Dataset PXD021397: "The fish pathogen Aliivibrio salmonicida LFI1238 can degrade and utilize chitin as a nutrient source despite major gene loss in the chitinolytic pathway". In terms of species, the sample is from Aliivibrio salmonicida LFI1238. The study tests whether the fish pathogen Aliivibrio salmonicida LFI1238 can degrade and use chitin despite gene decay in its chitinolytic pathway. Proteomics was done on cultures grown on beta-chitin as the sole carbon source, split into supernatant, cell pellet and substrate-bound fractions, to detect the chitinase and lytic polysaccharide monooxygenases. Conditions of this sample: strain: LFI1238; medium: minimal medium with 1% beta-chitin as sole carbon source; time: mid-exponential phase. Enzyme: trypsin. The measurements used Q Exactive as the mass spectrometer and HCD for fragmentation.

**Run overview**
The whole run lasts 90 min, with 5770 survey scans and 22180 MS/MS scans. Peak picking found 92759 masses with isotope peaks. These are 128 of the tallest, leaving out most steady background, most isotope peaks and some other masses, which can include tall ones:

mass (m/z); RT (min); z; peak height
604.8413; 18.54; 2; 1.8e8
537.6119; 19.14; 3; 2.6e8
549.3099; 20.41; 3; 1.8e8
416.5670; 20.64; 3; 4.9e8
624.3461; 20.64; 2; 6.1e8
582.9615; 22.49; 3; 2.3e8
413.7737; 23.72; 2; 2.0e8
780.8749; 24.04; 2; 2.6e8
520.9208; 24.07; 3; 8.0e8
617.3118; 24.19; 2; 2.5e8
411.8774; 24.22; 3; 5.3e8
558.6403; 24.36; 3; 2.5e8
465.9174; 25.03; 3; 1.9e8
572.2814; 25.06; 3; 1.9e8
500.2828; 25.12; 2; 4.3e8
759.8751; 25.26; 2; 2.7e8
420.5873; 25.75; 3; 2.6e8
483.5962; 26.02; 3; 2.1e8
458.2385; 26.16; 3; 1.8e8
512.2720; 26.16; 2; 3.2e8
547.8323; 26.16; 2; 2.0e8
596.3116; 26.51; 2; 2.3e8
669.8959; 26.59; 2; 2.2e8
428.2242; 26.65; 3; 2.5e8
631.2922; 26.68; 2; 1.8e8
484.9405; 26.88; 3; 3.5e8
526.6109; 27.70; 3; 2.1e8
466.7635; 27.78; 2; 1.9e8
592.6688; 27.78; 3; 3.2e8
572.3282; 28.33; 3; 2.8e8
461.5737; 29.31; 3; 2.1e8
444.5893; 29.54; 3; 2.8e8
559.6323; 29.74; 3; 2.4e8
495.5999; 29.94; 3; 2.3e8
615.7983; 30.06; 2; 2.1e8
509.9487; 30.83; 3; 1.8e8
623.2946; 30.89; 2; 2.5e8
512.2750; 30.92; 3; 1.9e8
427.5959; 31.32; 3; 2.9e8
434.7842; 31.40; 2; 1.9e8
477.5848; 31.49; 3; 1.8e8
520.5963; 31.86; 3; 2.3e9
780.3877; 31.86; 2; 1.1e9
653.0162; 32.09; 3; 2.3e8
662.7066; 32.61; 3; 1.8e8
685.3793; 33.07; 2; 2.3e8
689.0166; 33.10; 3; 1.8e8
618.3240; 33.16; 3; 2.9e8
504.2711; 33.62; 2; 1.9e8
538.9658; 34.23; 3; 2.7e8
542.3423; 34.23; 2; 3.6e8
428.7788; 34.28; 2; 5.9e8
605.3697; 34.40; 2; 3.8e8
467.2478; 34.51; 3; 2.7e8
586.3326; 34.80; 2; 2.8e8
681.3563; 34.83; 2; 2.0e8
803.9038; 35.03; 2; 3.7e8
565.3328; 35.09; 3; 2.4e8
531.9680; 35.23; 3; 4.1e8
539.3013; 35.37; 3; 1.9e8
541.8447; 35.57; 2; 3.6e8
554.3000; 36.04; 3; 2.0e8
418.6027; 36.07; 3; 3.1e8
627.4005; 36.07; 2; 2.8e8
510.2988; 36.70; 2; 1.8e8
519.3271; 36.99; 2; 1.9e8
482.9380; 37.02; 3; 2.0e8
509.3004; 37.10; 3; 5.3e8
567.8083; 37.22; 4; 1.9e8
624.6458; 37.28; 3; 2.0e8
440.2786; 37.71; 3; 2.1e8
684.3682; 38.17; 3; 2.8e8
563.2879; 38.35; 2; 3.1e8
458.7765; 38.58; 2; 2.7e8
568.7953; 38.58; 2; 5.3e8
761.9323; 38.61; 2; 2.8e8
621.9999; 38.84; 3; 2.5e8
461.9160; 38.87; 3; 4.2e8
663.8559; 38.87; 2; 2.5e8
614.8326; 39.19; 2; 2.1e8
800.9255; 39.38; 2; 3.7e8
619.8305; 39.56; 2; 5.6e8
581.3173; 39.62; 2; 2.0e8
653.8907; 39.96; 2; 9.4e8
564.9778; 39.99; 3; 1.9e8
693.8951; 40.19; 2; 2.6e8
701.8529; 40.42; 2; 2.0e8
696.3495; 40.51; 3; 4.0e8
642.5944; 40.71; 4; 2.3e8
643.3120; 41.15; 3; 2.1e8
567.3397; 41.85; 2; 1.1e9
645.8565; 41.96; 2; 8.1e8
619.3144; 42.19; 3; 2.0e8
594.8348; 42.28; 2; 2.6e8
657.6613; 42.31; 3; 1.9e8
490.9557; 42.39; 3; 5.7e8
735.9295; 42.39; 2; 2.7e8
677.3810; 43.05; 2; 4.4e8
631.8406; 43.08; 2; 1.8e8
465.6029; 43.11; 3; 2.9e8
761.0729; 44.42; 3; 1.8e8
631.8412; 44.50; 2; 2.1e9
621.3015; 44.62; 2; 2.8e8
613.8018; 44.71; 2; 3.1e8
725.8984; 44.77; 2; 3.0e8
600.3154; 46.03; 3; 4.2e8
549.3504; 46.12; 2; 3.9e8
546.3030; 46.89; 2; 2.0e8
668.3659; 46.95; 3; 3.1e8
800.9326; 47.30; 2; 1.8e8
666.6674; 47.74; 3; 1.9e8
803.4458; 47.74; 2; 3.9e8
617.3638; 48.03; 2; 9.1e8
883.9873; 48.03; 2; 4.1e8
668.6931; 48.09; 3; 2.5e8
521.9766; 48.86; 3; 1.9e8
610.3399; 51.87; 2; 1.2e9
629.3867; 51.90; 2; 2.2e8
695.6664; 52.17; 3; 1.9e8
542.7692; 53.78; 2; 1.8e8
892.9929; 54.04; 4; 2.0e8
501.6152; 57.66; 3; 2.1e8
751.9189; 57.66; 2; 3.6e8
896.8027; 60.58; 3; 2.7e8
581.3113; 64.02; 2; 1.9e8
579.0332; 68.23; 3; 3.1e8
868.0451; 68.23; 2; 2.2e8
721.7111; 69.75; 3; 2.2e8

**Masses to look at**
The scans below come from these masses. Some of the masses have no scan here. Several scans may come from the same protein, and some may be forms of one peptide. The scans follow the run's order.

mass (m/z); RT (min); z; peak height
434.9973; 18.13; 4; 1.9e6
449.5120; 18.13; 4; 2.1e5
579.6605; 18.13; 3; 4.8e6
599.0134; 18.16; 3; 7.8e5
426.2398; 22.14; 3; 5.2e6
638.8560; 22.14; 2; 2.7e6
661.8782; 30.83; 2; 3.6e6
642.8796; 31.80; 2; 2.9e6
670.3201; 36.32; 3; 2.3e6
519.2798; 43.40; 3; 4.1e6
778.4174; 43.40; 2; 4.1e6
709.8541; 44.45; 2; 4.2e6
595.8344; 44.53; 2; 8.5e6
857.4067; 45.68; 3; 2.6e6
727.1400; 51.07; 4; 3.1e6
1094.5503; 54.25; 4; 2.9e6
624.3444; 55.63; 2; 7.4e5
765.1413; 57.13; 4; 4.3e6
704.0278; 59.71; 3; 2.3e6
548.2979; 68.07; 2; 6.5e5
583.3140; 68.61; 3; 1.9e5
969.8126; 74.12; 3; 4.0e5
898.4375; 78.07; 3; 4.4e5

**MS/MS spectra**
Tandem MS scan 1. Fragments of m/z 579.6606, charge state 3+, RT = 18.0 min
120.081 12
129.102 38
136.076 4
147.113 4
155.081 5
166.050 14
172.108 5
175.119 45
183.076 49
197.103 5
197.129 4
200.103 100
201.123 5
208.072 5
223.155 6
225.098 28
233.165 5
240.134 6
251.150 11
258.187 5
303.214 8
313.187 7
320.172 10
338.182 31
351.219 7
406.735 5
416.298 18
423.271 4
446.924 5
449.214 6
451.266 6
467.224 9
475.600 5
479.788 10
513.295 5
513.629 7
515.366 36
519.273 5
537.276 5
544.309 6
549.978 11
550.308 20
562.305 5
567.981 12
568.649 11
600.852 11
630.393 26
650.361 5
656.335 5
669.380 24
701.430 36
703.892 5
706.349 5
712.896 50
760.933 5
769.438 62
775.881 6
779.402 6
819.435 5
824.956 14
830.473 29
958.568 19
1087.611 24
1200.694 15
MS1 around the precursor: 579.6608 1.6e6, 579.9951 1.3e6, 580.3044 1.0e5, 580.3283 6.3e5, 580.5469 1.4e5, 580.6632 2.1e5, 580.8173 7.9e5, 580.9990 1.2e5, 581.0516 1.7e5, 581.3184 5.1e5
Ions assigned: 172.108 a2 | 175.119 y1 | 183.076 b2-NH3 | 197.103 internal SH-CO | 200.103 b2 | 201.123 internal IS | 223.155 internal HL-CO | 225.098 internal SH | 251.150 internal HL | 258.187 y4 2+ | 303.214 y2 | 313.187 b3 | 320.172 internal ISH-H2O | 338.182 internal ISH | 351.219 y6 2+ | 406.735 y7-H2O 2+ | 416.298 y3 | 451.266 internal ISHL | 467.224 internal SHLE | 475.600 y12 3+ | 479.788 y8 2+ | 513.295 y13 3+ | 513.629 y13 3+ iso1 | 515.366 y4 | 519.273 b5-H2O | 537.276 b5 | 544.309 y9 2+ | 600.852 y10 2+ | 630.393 y5 | 650.361 b6 | 669.380 y11 2+ | 701.430 y6 | 703.892 y12-H2O 2+ | 712.896 y12 2+ | 769.438 y13 2+ | 779.402 b7 | 824.956 y14-NH3 2+ | 830.473 y7 | 958.568 y8 | 1087.611 y9 | 1200.694 y10
Proposed sequence: AQISHLEKEADVLKR
P(correct): 99%

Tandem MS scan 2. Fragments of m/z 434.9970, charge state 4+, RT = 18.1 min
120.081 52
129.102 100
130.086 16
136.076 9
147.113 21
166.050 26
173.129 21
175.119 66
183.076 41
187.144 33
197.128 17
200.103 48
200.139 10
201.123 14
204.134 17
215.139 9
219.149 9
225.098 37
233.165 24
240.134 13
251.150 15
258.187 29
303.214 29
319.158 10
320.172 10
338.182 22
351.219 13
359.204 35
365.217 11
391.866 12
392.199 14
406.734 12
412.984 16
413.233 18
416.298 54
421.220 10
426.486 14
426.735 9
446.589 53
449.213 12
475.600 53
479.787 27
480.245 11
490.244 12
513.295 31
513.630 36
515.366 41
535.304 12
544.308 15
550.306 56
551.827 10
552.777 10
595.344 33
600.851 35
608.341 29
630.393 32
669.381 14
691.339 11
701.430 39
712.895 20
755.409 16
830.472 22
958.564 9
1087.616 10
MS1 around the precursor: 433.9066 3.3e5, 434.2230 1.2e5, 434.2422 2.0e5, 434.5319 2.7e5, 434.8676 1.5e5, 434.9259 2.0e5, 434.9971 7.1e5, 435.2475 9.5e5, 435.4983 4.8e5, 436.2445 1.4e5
Same neutral mass as scan 1, at another charge and at about the same time. Recurring here: that scan's y8 2+, y9, y9 2+, y10 2+, y11 2+, y12 2+, y12 3+ and y13 3+.
Ions assigned: 173.129 internal IS-CO | 175.119 y1 | 183.076 b2-NH3 | 200.103 b2 | 200.139 y3-NH3 2+ | 201.123 internal IS | 225.098 internal SH | 251.150 internal HL | 258.187 y4 2+ | 303.214 y2 | 320.172 internal ISH-H2O | 338.182 internal ISH | 351.219 y6 2+ | 406.734 y7-H2O 2+ | 416.298 y3 | 446.589 y11 3+ | 475.600 y12 3+ | 479.787 y8 2+ | 513.295 y13 3+ | 513.630 y13 3+ iso1 | 515.366 y4 | 535.304 y9-H2O 2+ | 544.308 y9 2+ | 600.851 y10 2+ | 630.393 y5 | 669.381 y11 2+ | 701.430 y6 | 712.895 y12 2+ | 830.472 y7 | 958.564 y8 | 1087.616 y9
Proposed sequence: AQISHLEKEADVLKR
P(correct): 99%
Probable co-eluting peptide: LFKDFAK, 2+, precursor 434.75. Ions: 147.113 y1 | 365.217 y3 | 480.245 y4 | 608.341 y5 | 755.409 y6

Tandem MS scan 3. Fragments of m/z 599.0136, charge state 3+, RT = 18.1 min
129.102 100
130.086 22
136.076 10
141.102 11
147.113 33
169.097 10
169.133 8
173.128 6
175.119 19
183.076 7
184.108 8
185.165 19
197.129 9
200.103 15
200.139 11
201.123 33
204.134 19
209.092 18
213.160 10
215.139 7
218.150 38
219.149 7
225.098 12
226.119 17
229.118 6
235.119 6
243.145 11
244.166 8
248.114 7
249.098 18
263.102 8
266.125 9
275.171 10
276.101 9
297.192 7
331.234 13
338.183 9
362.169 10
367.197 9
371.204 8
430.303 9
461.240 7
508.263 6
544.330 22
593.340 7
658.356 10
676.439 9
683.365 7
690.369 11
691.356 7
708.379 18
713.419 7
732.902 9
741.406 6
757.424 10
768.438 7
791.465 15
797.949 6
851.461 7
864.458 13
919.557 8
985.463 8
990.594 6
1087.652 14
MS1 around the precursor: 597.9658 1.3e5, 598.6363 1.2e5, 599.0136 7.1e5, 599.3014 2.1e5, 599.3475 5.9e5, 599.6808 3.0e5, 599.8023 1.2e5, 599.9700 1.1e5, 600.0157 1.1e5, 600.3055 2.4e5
Ions assigned: 129.102 y1-H2O | 130.086 y1-NH3 | 147.113 y1 | 200.139 y2-H2O | 201.123 y2-NH3 | 218.150 y2 | 226.119 b2-NH3 | 243.145 b2 | 297.192 internal PAK | 331.234 y3 | 338.183 internal HSL | 362.169 internal DFV | 371.204 b3 | 430.303 y4 | 461.240 internal DFVV | 508.263 b4 | 544.330 y10 2+ | 593.340 precursor-NH3 3+ | 658.356 internal PAKDFV | 676.439 y6 | 683.365 b12 2+ | 690.369 b6-H2O | 691.356 b6-NH3 | 708.379 b6 | 732.902 b13 2+ | 768.438 y14-NH3 2+ | 791.465 y7 | 919.557 y8 | 990.594 y9 | 1087.652 y10
Proposed sequence: NKQHSLPAKDFVVIAK
P(correct): 99%

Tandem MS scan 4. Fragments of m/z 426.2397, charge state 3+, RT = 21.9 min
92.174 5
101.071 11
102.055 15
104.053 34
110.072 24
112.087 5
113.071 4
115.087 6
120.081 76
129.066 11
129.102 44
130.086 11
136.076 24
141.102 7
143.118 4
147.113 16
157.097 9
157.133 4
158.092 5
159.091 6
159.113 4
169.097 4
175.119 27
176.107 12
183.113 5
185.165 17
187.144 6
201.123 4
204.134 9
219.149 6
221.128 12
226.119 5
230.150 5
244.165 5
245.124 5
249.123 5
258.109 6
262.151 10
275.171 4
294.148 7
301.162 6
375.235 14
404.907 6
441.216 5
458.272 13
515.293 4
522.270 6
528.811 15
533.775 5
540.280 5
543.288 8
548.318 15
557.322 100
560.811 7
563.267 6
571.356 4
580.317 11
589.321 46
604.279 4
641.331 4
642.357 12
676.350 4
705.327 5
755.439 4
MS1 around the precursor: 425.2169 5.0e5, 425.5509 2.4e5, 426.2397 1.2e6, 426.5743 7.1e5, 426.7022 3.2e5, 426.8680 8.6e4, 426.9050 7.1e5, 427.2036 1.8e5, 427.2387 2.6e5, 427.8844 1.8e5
Ions assigned: 102.055 imm(E) | 104.053 imm(M) | 112.087 imm(R-NH3) | 129.102 a2 | 157.097 b2 | 158.092 y1-NH3 | 175.119 y1 | 226.119 b3-H2O | 245.124 y2-NH3 | 262.151 y2 | 301.162 internal GSR | 375.235 y3 | 404.907 precursor-CH4SO 3+ | 458.272 y4-CH4SO | 522.270 y4 | 528.811 y9-CH4SO 2+ | 543.288 b10-NH3 2+ | 557.322 y10-CH4SO 2+ | 560.811 y9 2+ | 571.356 y5-CH4SO | 580.317 y10-H2O 2+ | 589.321 y10 2+ | 642.357 b6 | 755.439 b7
Proposed sequence: VGSRLELM[Oxidation]LSR
P(correct): 99%

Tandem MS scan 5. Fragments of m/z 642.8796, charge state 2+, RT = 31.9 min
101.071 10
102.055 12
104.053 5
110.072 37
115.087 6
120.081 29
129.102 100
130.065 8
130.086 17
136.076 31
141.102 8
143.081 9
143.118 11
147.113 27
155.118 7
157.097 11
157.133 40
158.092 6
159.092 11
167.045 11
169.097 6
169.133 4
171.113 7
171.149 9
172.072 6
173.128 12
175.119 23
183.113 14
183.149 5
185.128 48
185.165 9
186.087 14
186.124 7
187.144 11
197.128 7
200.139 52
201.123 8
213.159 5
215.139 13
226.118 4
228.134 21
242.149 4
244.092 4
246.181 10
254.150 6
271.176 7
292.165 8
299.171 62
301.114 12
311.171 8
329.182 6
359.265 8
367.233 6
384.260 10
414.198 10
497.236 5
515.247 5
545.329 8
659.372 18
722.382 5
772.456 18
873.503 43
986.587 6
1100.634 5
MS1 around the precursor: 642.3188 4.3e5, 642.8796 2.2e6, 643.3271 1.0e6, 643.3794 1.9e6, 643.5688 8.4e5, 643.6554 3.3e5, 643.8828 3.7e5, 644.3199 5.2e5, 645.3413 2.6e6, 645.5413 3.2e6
Ions assigned: 102.055 imm(E) | 129.102 y1-H2O | 130.086 y1-NH3 | 147.113 y1 | 157.133 a2 | 185.128 b2 | 246.181 y2 | 271.176 a3 | 299.171 b3 | 301.114 internal NGE | 311.171 internal NIT-H2O | 329.182 internal NIT | 359.265 y3 | 414.198 internal INGE | 545.329 y5 | 659.372 y6 | 772.456 y7 | 873.503 y8 | 986.587 y9 | 1100.634 y10
Proposed sequence: LANITINGEIVK
P(correct): 99%

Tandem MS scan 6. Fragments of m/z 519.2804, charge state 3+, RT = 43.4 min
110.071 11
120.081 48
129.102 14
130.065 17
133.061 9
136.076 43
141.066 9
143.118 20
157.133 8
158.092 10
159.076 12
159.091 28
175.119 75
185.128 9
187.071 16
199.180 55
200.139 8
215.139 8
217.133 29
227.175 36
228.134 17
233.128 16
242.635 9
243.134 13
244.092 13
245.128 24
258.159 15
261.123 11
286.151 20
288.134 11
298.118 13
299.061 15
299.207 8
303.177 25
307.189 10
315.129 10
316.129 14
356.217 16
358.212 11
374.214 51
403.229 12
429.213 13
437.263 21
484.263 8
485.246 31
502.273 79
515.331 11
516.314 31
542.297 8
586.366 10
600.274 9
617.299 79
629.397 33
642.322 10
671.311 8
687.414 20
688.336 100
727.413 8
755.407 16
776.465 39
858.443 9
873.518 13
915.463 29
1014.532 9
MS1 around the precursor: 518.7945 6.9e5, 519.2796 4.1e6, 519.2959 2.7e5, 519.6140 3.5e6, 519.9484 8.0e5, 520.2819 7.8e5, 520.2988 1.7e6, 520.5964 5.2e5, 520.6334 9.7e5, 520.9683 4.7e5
Ions assigned: 157.133 internal IA-CO | 158.092 y1-NH3 | 159.076 internal AD-CO | 159.091 imm(W) | 175.119 y1 | 185.128 internal IA | 187.071 internal AD | 199.180 a2 | 215.139 internal LE-CO | 227.175 b2 | 228.134 internal GGI | 243.134 internal LE | 244.092 internal DQ | 286.151 y2-NH3 | 288.134 internal EW-CO | 298.118 internal EW-H2O | 303.177 y2 | 315.129 internal ADQ | 316.129 internal EW | 356.217 b3 | 374.214 y3 | 429.213 internal LEW | 484.263 y4-H2O | 485.246 y4-NH3 | 502.273 y4 | 542.297 b4 | 600.274 y5-NH3 | 617.299 y5 | 671.311 y6-NH3 | 688.336 y6 | 727.413 a7 | 755.407 b7 | 858.443 y8 | 915.463 y9 | 1014.532 y10
Proposed sequence: ILEWVGGIADQAQR
P(correct): 99%

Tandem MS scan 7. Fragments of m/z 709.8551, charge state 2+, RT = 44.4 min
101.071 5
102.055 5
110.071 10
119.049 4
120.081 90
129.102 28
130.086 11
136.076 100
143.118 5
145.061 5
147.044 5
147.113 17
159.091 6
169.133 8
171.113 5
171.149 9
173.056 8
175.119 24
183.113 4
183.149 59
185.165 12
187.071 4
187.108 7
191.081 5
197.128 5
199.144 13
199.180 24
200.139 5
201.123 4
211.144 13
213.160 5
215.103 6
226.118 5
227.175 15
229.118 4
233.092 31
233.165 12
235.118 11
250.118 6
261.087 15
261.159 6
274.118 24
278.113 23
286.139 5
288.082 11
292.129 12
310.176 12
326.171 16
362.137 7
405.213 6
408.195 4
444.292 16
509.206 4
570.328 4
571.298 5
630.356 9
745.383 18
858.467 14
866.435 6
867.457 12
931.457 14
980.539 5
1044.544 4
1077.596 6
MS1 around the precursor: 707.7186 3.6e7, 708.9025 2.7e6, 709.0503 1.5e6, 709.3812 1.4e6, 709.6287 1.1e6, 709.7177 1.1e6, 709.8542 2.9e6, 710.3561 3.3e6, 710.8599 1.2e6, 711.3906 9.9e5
Ions assigned: 120.081 imm(F) | 129.102 y1-H2O | 130.086 y1-NH3 | 136.076 imm(Y) | 147.113 y1 | 250.118 a2 | 261.087 b2-NH3 | 278.113 b2 | 310.176 y2 | 326.171 internal PID | 362.137 internal DVM[Oxidation] | 408.195 internal M[Oxidation]FL | 509.206 internal DVM[Oxidation]F | 570.328 y4 | 571.298 y9 2+ | 867.457 y7-CH4SO | 931.457 y7 | 980.539 y8-CH4SO | 1044.544 y8 | 1077.596 y9-CH4SO
Proposed sequence: YNPIDVM[Oxidation]FLYK
P(correct): 99%

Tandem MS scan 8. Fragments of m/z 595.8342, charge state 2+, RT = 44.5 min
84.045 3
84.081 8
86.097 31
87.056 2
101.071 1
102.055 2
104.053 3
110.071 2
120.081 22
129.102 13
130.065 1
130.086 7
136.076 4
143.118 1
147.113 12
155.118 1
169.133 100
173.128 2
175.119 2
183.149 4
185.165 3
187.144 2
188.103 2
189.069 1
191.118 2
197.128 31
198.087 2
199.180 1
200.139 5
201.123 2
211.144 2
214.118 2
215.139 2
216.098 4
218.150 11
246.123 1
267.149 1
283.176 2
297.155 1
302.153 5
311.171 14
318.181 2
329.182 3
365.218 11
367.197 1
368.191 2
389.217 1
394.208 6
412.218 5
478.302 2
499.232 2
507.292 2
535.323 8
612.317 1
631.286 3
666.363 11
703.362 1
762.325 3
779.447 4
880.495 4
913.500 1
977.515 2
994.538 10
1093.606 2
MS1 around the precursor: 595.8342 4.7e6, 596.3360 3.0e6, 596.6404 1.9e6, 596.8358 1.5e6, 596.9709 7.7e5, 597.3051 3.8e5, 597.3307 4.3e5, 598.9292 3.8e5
Ions assigned: 84.081 imm(K-NH3) | 86.097 imm(L/I) | 87.056 imm(N) | 104.053 imm(M) | 120.081 imm(F) | 129.102 y1-H2O | 130.086 y1-NH3 | 147.113 y1 | 169.133 a2 | 187.144 internal TI-CO | 188.103 internal NT-CO | 189.069 internal MG | 197.128 b2 | 198.087 internal NT-H2O | 200.139 y2-H2O | 201.123 y2-NH3 | 214.118 internal VN | 215.139 internal TI | 216.098 internal NT | 218.150 y2 | 283.176 a3 | 302.153 internal IMG | 311.171 b3 | 318.181 internal GLF | 329.182 internal NTI | 365.218 y3 | 389.217 internal GLFA | 394.208 b4-H2O | 412.218 b4 | 478.302 y4 | 507.292 b5-H2O | 535.323 y5 | 666.363 y6 | 779.447 y7 | 880.495 y8 | 977.515 y9-NH3 | 994.538 y9 | 1093.606 y10
Proposed sequence: PVNTIMGLFAK
P(correct): 99%

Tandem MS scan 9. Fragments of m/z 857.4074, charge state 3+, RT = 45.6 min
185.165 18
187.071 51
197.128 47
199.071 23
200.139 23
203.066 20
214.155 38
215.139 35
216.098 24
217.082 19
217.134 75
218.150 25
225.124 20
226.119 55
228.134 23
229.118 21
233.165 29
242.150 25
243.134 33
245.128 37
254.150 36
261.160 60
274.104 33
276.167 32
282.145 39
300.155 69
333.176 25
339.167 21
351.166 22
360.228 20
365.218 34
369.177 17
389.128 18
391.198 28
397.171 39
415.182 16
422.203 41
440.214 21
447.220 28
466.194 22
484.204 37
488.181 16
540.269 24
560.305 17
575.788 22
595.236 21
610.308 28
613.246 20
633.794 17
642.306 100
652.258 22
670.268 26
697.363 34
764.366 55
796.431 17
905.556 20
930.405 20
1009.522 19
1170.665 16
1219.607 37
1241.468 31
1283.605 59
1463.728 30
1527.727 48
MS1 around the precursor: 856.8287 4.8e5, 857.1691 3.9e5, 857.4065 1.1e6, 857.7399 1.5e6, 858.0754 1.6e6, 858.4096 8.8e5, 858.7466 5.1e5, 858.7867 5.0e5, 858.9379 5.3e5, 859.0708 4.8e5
Ions assigned: 187.071 b2 | 274.104 internal SEG | 282.145 b3-H2O | 300.155 b3 | 333.176 y3 | 389.128 internal DSEG | 397.171 b4-H2O | 415.182 b4 | 447.220 y4 | 484.204 b5-H2O | 488.181 internal PQM[Oxidation]D | 560.305 y5 | 610.308 y11-CH4SO 2+ | 613.246 b6-H2O | 633.794 y11-NH3 2+ | 642.306 y11 2+ | 670.268 b7-H2O | 697.363 y6 | 764.366 y13 2+ | 796.431 y7 | 930.405 b9 | 1219.607 y11-CH4SO | 1283.605 y11 | 1463.728 y13-CH4SO | 1527.727 y13
Proposed sequence: EGLDSEGIEIPFPQM[Oxidation]DVHLNKAD
P(correct): 99%

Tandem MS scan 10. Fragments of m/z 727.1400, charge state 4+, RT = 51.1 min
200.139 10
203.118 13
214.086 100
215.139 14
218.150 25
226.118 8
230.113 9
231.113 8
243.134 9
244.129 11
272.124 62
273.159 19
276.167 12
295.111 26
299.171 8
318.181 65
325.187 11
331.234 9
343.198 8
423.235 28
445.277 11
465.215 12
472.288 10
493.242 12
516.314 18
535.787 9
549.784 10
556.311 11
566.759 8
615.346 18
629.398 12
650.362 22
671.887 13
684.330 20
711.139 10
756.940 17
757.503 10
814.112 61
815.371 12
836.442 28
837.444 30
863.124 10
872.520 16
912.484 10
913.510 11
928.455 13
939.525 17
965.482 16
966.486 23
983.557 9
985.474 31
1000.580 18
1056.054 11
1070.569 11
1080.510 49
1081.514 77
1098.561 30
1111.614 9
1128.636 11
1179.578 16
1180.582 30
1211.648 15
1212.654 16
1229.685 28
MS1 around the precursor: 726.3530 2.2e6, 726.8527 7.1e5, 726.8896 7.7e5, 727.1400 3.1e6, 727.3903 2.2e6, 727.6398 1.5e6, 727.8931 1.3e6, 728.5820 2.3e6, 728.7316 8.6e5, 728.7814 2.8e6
Ions assigned: 200.139 y2-H2O | 218.150 y2 | 299.171 internal LAN | 318.181 b3 | 325.187 internal LTQ-H2O | 331.234 y3 | 343.198 internal LTQ | 445.277 y4 | 465.215 b4 | 516.314 y5 | 556.311 y10-NH3 2+ | 615.346 y11 2+ | 629.398 y6 | 671.887 y12 2+ | 684.330 internal PVDRTD | 756.940 y14 2+ | 814.112 y22 3+ | 863.124 y23 3+ | 872.520 y8 | 983.557 y9-NH3 | 1000.580 y9 | 1111.614 y10-NH3 | 1128.636 y10 | 1212.654 y11-NH3 | 1229.685 y11
Proposed sequence: GLFM[Oxidation]PVDRTDMLGLLTQQDKLANLAK isolated at M+1
P(correct): 75%
Also possible: GLFMPVDRTDM[Oxidation]LGLLTQQDKLANLAK isolated at M+1 20%

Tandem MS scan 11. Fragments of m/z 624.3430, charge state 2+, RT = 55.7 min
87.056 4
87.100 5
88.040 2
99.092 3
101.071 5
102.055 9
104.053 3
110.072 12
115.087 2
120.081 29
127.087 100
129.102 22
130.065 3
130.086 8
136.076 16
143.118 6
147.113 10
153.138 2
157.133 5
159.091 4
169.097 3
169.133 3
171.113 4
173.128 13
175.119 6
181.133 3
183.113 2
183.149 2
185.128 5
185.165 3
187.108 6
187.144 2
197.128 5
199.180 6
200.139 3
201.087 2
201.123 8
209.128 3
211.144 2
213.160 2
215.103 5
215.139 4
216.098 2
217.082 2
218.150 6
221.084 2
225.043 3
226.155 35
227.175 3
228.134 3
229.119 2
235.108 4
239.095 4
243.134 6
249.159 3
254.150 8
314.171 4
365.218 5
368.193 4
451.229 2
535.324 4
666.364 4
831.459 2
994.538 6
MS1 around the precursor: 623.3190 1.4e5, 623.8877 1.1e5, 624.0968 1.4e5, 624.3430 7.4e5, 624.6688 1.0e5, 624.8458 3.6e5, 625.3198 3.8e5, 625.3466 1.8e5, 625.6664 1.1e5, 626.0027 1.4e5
Against scan 8, the neutral mass is about 57.02 Da heavier. The peaks in common include scan 8's y1, y2, y3, y5, y6 and y9. Shifted by that mass: scan 8's b2 to 254.150, b3 to 368.193.
Ions assigned: 87.056 imm(N) | 104.053 imm(M) | 120.081 imm(F) | 127.087 a1 | 129.102 y1-H2O | 130.086 y1-NH3 | 143.118 internal GL-CO | 147.113 y1 | 171.113 internal GL | 187.144 internal TI-CO | 197.128 internal TI-H2O | 200.139 y2-H2O | 201.123 y2-NH3 | 215.139 internal TI | 216.098 internal NT | 218.150 y2 | 226.155 a2 | 254.150 b2 | 365.218 y3 | 368.193 b3 | 451.229 b4-H2O | 535.324 y5 | 666.364 y6 | 994.538 y9
Proposed sequence: [Carbamidomethyl]-PVNTIMGLFAK
P(correct): 75%
Also possible: anything else 25%

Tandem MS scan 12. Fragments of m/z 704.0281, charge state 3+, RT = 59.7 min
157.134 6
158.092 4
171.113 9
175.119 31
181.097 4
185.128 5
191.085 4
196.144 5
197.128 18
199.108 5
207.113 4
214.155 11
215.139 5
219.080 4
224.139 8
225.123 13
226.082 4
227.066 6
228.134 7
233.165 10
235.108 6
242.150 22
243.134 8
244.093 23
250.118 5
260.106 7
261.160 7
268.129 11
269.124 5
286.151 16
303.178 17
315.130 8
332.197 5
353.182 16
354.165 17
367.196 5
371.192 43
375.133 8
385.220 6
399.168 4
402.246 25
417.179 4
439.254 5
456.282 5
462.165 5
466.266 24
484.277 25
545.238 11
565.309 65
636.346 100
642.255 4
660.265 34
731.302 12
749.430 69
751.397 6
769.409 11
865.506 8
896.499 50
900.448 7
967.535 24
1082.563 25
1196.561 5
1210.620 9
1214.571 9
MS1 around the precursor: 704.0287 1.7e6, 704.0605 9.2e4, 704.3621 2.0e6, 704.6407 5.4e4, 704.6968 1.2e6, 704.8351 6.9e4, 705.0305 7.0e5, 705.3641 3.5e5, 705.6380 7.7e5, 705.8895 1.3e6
Ions assigned: 157.134 internal LA-CO | 158.092 y1-NH3 | 171.113 internal PT-CO | 175.119 y1 | 181.097 internal PT-H2O | 185.128 internal LA | 191.085 internal SM-CO | 199.108 internal PT | 207.113 internal AY-CO | 214.155 a2 | 215.139 internal LE-CO | 219.080 internal SM | 224.139 b2-H2O | 225.123 b2-NH3 | 228.134 internal VQ | 233.165 internal FL-CO | 235.108 internal AY | 242.150 b2 | 243.134 internal LE | 244.093 internal QD | 260.106 internal MQ | 261.160 internal FL | 286.151 y2-NH3 | 303.178 y2 | 315.130 internal QDA | 332.197 internal AFL | 353.182 b3-H2O | 354.165 b3-NH3 | 371.192 b3 | 375.133 internal MQD | 385.220 y3-NH3 | 402.246 y3 | 417.179 internal PTSM | 456.282 a4 | 462.165 internal SMQD | 466.266 b4-H2O | 484.277 b4 | 545.238 internal PTSMQ | 565.309 y4 | 636.346 y5 | 660.265 internal PTSMQD | 749.430 y6 | 751.397 b7-H2O | 769.409 b7 | 896.499 y7 | 900.448 b8 | 967.535 y8 | 1082.563 y9 | 1196.561 b11-H2O | 1210.620 y10 | 1214.571 b11
Proposed sequence: QLEIPTSMQDAFLAYVQR
P(correct): 99%

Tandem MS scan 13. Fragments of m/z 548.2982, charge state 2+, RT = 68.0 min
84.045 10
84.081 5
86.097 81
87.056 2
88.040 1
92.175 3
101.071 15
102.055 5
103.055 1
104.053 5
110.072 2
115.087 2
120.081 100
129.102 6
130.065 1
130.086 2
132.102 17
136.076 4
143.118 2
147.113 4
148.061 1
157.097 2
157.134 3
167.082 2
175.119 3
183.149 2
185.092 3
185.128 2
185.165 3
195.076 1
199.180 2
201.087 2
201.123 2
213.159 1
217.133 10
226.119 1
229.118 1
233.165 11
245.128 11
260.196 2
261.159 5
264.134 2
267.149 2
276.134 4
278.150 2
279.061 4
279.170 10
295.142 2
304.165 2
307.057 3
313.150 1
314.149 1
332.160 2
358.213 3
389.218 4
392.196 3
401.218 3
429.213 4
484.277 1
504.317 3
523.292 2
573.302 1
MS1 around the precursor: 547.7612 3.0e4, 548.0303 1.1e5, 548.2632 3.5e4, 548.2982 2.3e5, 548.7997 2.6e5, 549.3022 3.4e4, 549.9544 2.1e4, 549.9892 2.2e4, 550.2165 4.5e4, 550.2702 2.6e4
Ions assigned: 84.045 imm(Q-NH3) | 86.097 imm(L/I) | 101.071 imm(Q) | 120.081 imm(F) | 132.102 y1 | 157.097 internal PS-CO | 167.082 internal PS-H2O | 185.092 internal PS | 217.133 internal PF-CO | 226.119 internal QP | 233.165 a2 | 245.128 internal PF | 261.159 b2 | 267.149 internal FF-CO | 276.134 internal FQ | 279.170 y2 | 295.142 internal FF | 313.150 internal QPS | 314.149 internal SPF-H2O | 332.160 internal SPF | 389.218 b3 | 392.196 internal PFF | 429.213 internal PSPF | 523.292 y4 | 573.302 b5
Proposed sequence: LFQPSPFFL
P(correct): 99%

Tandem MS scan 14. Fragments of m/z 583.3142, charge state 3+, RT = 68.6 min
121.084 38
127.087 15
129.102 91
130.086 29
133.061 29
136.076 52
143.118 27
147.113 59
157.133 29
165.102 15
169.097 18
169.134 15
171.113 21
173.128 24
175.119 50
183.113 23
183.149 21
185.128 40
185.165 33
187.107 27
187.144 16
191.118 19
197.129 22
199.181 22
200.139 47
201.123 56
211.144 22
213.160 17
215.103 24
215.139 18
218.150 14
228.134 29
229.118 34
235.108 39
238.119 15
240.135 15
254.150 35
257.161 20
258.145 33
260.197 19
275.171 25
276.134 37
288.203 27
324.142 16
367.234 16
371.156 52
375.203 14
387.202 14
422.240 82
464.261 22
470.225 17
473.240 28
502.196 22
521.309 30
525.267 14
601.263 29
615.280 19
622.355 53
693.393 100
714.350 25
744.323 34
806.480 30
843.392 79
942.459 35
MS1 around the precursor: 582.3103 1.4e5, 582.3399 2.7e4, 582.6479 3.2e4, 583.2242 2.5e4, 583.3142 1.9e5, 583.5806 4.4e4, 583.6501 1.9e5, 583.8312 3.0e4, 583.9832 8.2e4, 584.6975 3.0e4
Ions assigned: 129.102 y1-H2O | 130.086 y1-NH3 | 147.113 y1 | 169.134 a2 | 197.129 b2 | 257.161 y2-H2O | 258.145 y2-NH3 | 275.171 y2 | 371.156 internal PSAD | 375.203 internal VFQ | 422.240 y3 | 470.225 b5 | 473.240 internal MLEV | 502.196 internal PSADM | 521.309 y4 | 601.263 b6 | 615.280 internal PSADML | 622.355 y5 | 693.393 y6 | 714.350 b7 | 806.480 y7 | 843.392 b8 | 942.459 b9
Proposed sequence: VPSADMLEVIATVFQK
P(correct): 99%

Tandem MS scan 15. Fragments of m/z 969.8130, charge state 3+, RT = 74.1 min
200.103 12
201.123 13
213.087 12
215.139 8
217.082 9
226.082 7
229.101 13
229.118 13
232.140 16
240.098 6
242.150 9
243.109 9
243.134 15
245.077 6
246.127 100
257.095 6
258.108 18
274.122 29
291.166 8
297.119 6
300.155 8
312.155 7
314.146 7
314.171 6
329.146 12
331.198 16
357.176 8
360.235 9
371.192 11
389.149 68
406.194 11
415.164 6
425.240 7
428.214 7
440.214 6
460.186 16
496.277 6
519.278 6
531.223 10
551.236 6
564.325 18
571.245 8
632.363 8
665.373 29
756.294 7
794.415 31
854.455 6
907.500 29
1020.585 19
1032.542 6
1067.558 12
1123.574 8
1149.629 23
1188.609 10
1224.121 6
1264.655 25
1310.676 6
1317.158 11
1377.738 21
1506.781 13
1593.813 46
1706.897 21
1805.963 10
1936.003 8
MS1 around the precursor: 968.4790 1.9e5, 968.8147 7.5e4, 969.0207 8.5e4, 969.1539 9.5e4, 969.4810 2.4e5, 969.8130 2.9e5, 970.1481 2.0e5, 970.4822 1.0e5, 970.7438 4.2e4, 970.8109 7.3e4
Ions assigned: 200.103 internal QA | 201.123 internal IS | 215.139 internal EL-CO | 217.082 internal SE | 229.118 internal LD | 232.140 y2 | 240.098 internal QE-H2O | 243.109 internal NQ | 243.134 internal EL | 245.077 internal DE | 246.127 a2 | 258.108 internal QE | 274.122 b2 | 300.155 internal LDA | 314.146 internal ANQ | 329.146 internal AQE | 357.176 internal QEV | 360.235 y3 | 371.192 internal LDAA | 389.149 b3 | 428.214 internal AQEV | 460.186 b4 | 531.223 b5 | 564.325 y5 | 665.373 y6 | 756.294 b7-NH3 | 794.415 y7 | 907.500 y8 | 1020.585 y9 | 1067.558 y19 2+ | 1149.629 y10 | 1188.609 y21 2+ | 1224.121 y22 2+ | 1264.655 y11 | 1317.158 y24 2+ | 1377.738 y12 | 1506.781 y13 | 1593.813 y14 | 1706.897 y15 | 1805.963 y16
Proposed sequence: C[Carbamidomethyl]LDAANQAQEVISELDELLETGFKGR isolated at M+1
P(correct): 99%

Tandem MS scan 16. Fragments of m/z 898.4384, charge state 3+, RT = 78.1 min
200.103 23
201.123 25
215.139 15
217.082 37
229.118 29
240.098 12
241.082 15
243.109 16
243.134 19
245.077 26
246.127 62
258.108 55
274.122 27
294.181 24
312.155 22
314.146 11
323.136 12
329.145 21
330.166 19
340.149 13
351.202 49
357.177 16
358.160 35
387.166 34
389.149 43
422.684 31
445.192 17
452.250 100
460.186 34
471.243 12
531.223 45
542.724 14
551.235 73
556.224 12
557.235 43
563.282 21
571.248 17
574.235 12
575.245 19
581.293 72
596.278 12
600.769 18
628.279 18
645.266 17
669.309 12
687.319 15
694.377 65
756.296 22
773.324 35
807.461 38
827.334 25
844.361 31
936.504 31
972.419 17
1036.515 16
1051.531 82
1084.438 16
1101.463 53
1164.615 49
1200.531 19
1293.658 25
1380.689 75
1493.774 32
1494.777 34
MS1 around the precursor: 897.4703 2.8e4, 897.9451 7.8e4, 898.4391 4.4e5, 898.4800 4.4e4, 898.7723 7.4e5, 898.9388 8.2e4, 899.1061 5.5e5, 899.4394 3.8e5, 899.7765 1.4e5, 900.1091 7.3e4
Ions assigned: 200.103 internal QA | 201.123 internal IS | 215.139 internal EL-CO | 217.082 internal SE | 229.118 internal LD | 240.098 internal QE-H2O | 243.109 internal NQ | 243.134 internal EL | 245.077 internal DE | 246.127 a2 | 258.108 internal QE | 274.122 b2 | 294.181 y2 | 312.155 internal ISE-H2O | 314.146 internal ANQ | 329.145 internal AQE | 330.166 internal ISE | 340.149 internal ELD-H2O | 351.202 y3 | 357.177 internal QEV | 358.160 internal ELD | 389.149 b3 | 445.192 internal SELD | 452.250 y4 | 460.186 b4 | 471.243 internal LDEL | 531.223 b5 | 563.282 y5-H2O | 581.293 y5 | 645.266 b6 | 694.377 y6 | 756.296 b7-NH3 | 773.324 b7 | 807.461 y7 | 827.334 b8-NH3 | 844.361 b8 | 936.504 y8 | 972.419 b9 | 1051.531 y9 | 1084.438 b10-NH3 | 1101.463 b10 | 1164.615 y10 | 1200.531 b11 | 1293.658 y11 | 1380.689 y12 | 1493.774 y13 | 1494.777 y13 iso1
Proposed sequence: C[Carbamidomethyl]LDAANQAQEVISELDELLETGFK
P(correct): 99%

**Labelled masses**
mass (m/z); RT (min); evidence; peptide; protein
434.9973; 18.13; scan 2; AQISHLEKEADVLKR; Phosphate transport regulator (B6EM02)
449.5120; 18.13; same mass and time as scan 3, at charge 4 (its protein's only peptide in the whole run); NKQHSLPAKDFVVIAK; rnpA (rests on one peptide)
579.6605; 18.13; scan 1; AQISHLEKEADVLKR; Phosphate transport regulator (B6EM02)
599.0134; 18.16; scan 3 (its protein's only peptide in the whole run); NKQHSLPAKDFVVIAK; rnpA (rests on one peptide)
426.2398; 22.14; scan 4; VGSRLELM[Oxidation]LSR; Phosphate transport regulator (B6EM02)
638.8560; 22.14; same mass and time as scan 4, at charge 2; VGSRLELM[Oxidation]LSR; Phosphate transport regulator (B6EM02)
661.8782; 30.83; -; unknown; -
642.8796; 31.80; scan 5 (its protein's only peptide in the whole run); LANITINGEIVK; Uncharacterized protein (B6EGM2) (rests on one peptide)
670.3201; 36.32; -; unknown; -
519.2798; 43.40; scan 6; ILEWVGGIADQAQR; Phosphate transport regulator (B6EM02)
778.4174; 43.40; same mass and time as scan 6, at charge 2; ILEWVGGIADQAQR; Phosphate transport regulator (B6EM02)
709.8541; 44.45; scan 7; YNPIDVM[Oxidation]FLYK; Phosphate transport regulator (B6EM02)
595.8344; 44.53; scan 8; PVNTIMGLFAK; Phosphate transport regulator (B6EM02)
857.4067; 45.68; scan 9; EGLDSEGIEIPFPQM[Oxidation]DVHLNKAD; mscS
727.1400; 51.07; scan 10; GLFM[Oxidation]PVDRTDMLGLLTQQDKLANLAK isolated at M+1 (site uncertain); Phosphate transport regulator (B6EM02)
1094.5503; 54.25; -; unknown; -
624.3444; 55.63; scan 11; [Carbamidomethyl]-PVNTIMGLFAK (uncertain); Phosphate transport regulator (B6EM02), if the peptide is right
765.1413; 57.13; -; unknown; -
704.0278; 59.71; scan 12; QLEIPTSMQDAFLAYVQR; Phosphate transport regulator (B6EM02)
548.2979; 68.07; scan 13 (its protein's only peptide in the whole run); LFQPSPFFL; trkA (rests on one peptide)
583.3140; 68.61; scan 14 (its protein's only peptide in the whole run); VPSADMLEVIATVFQK; HTH-type transcriptional regulator (B6ER29) (rests on one peptide)
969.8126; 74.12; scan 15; C[Carbamidomethyl]LDAANQAQEVISELDELLETGFKGR isolated at M+1; Phosphate transport regulator (B6EM02)
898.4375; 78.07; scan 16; C[Carbamidomethyl]LDAANQAQEVISELDELLETGFK; Phosphate transport regulator (B6EM02)

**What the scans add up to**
- Scans 1, 2, 4, 6, 7, 8, 10, 12, 15 and 16: 9 peptides of Phosphate transport regulator (VSAL_I2681, B6EM02). These scans cover residues 2-12, 52-66, 75-100, 110-153 and 190-225 of its 226 residues. Scan 11 may belong here too.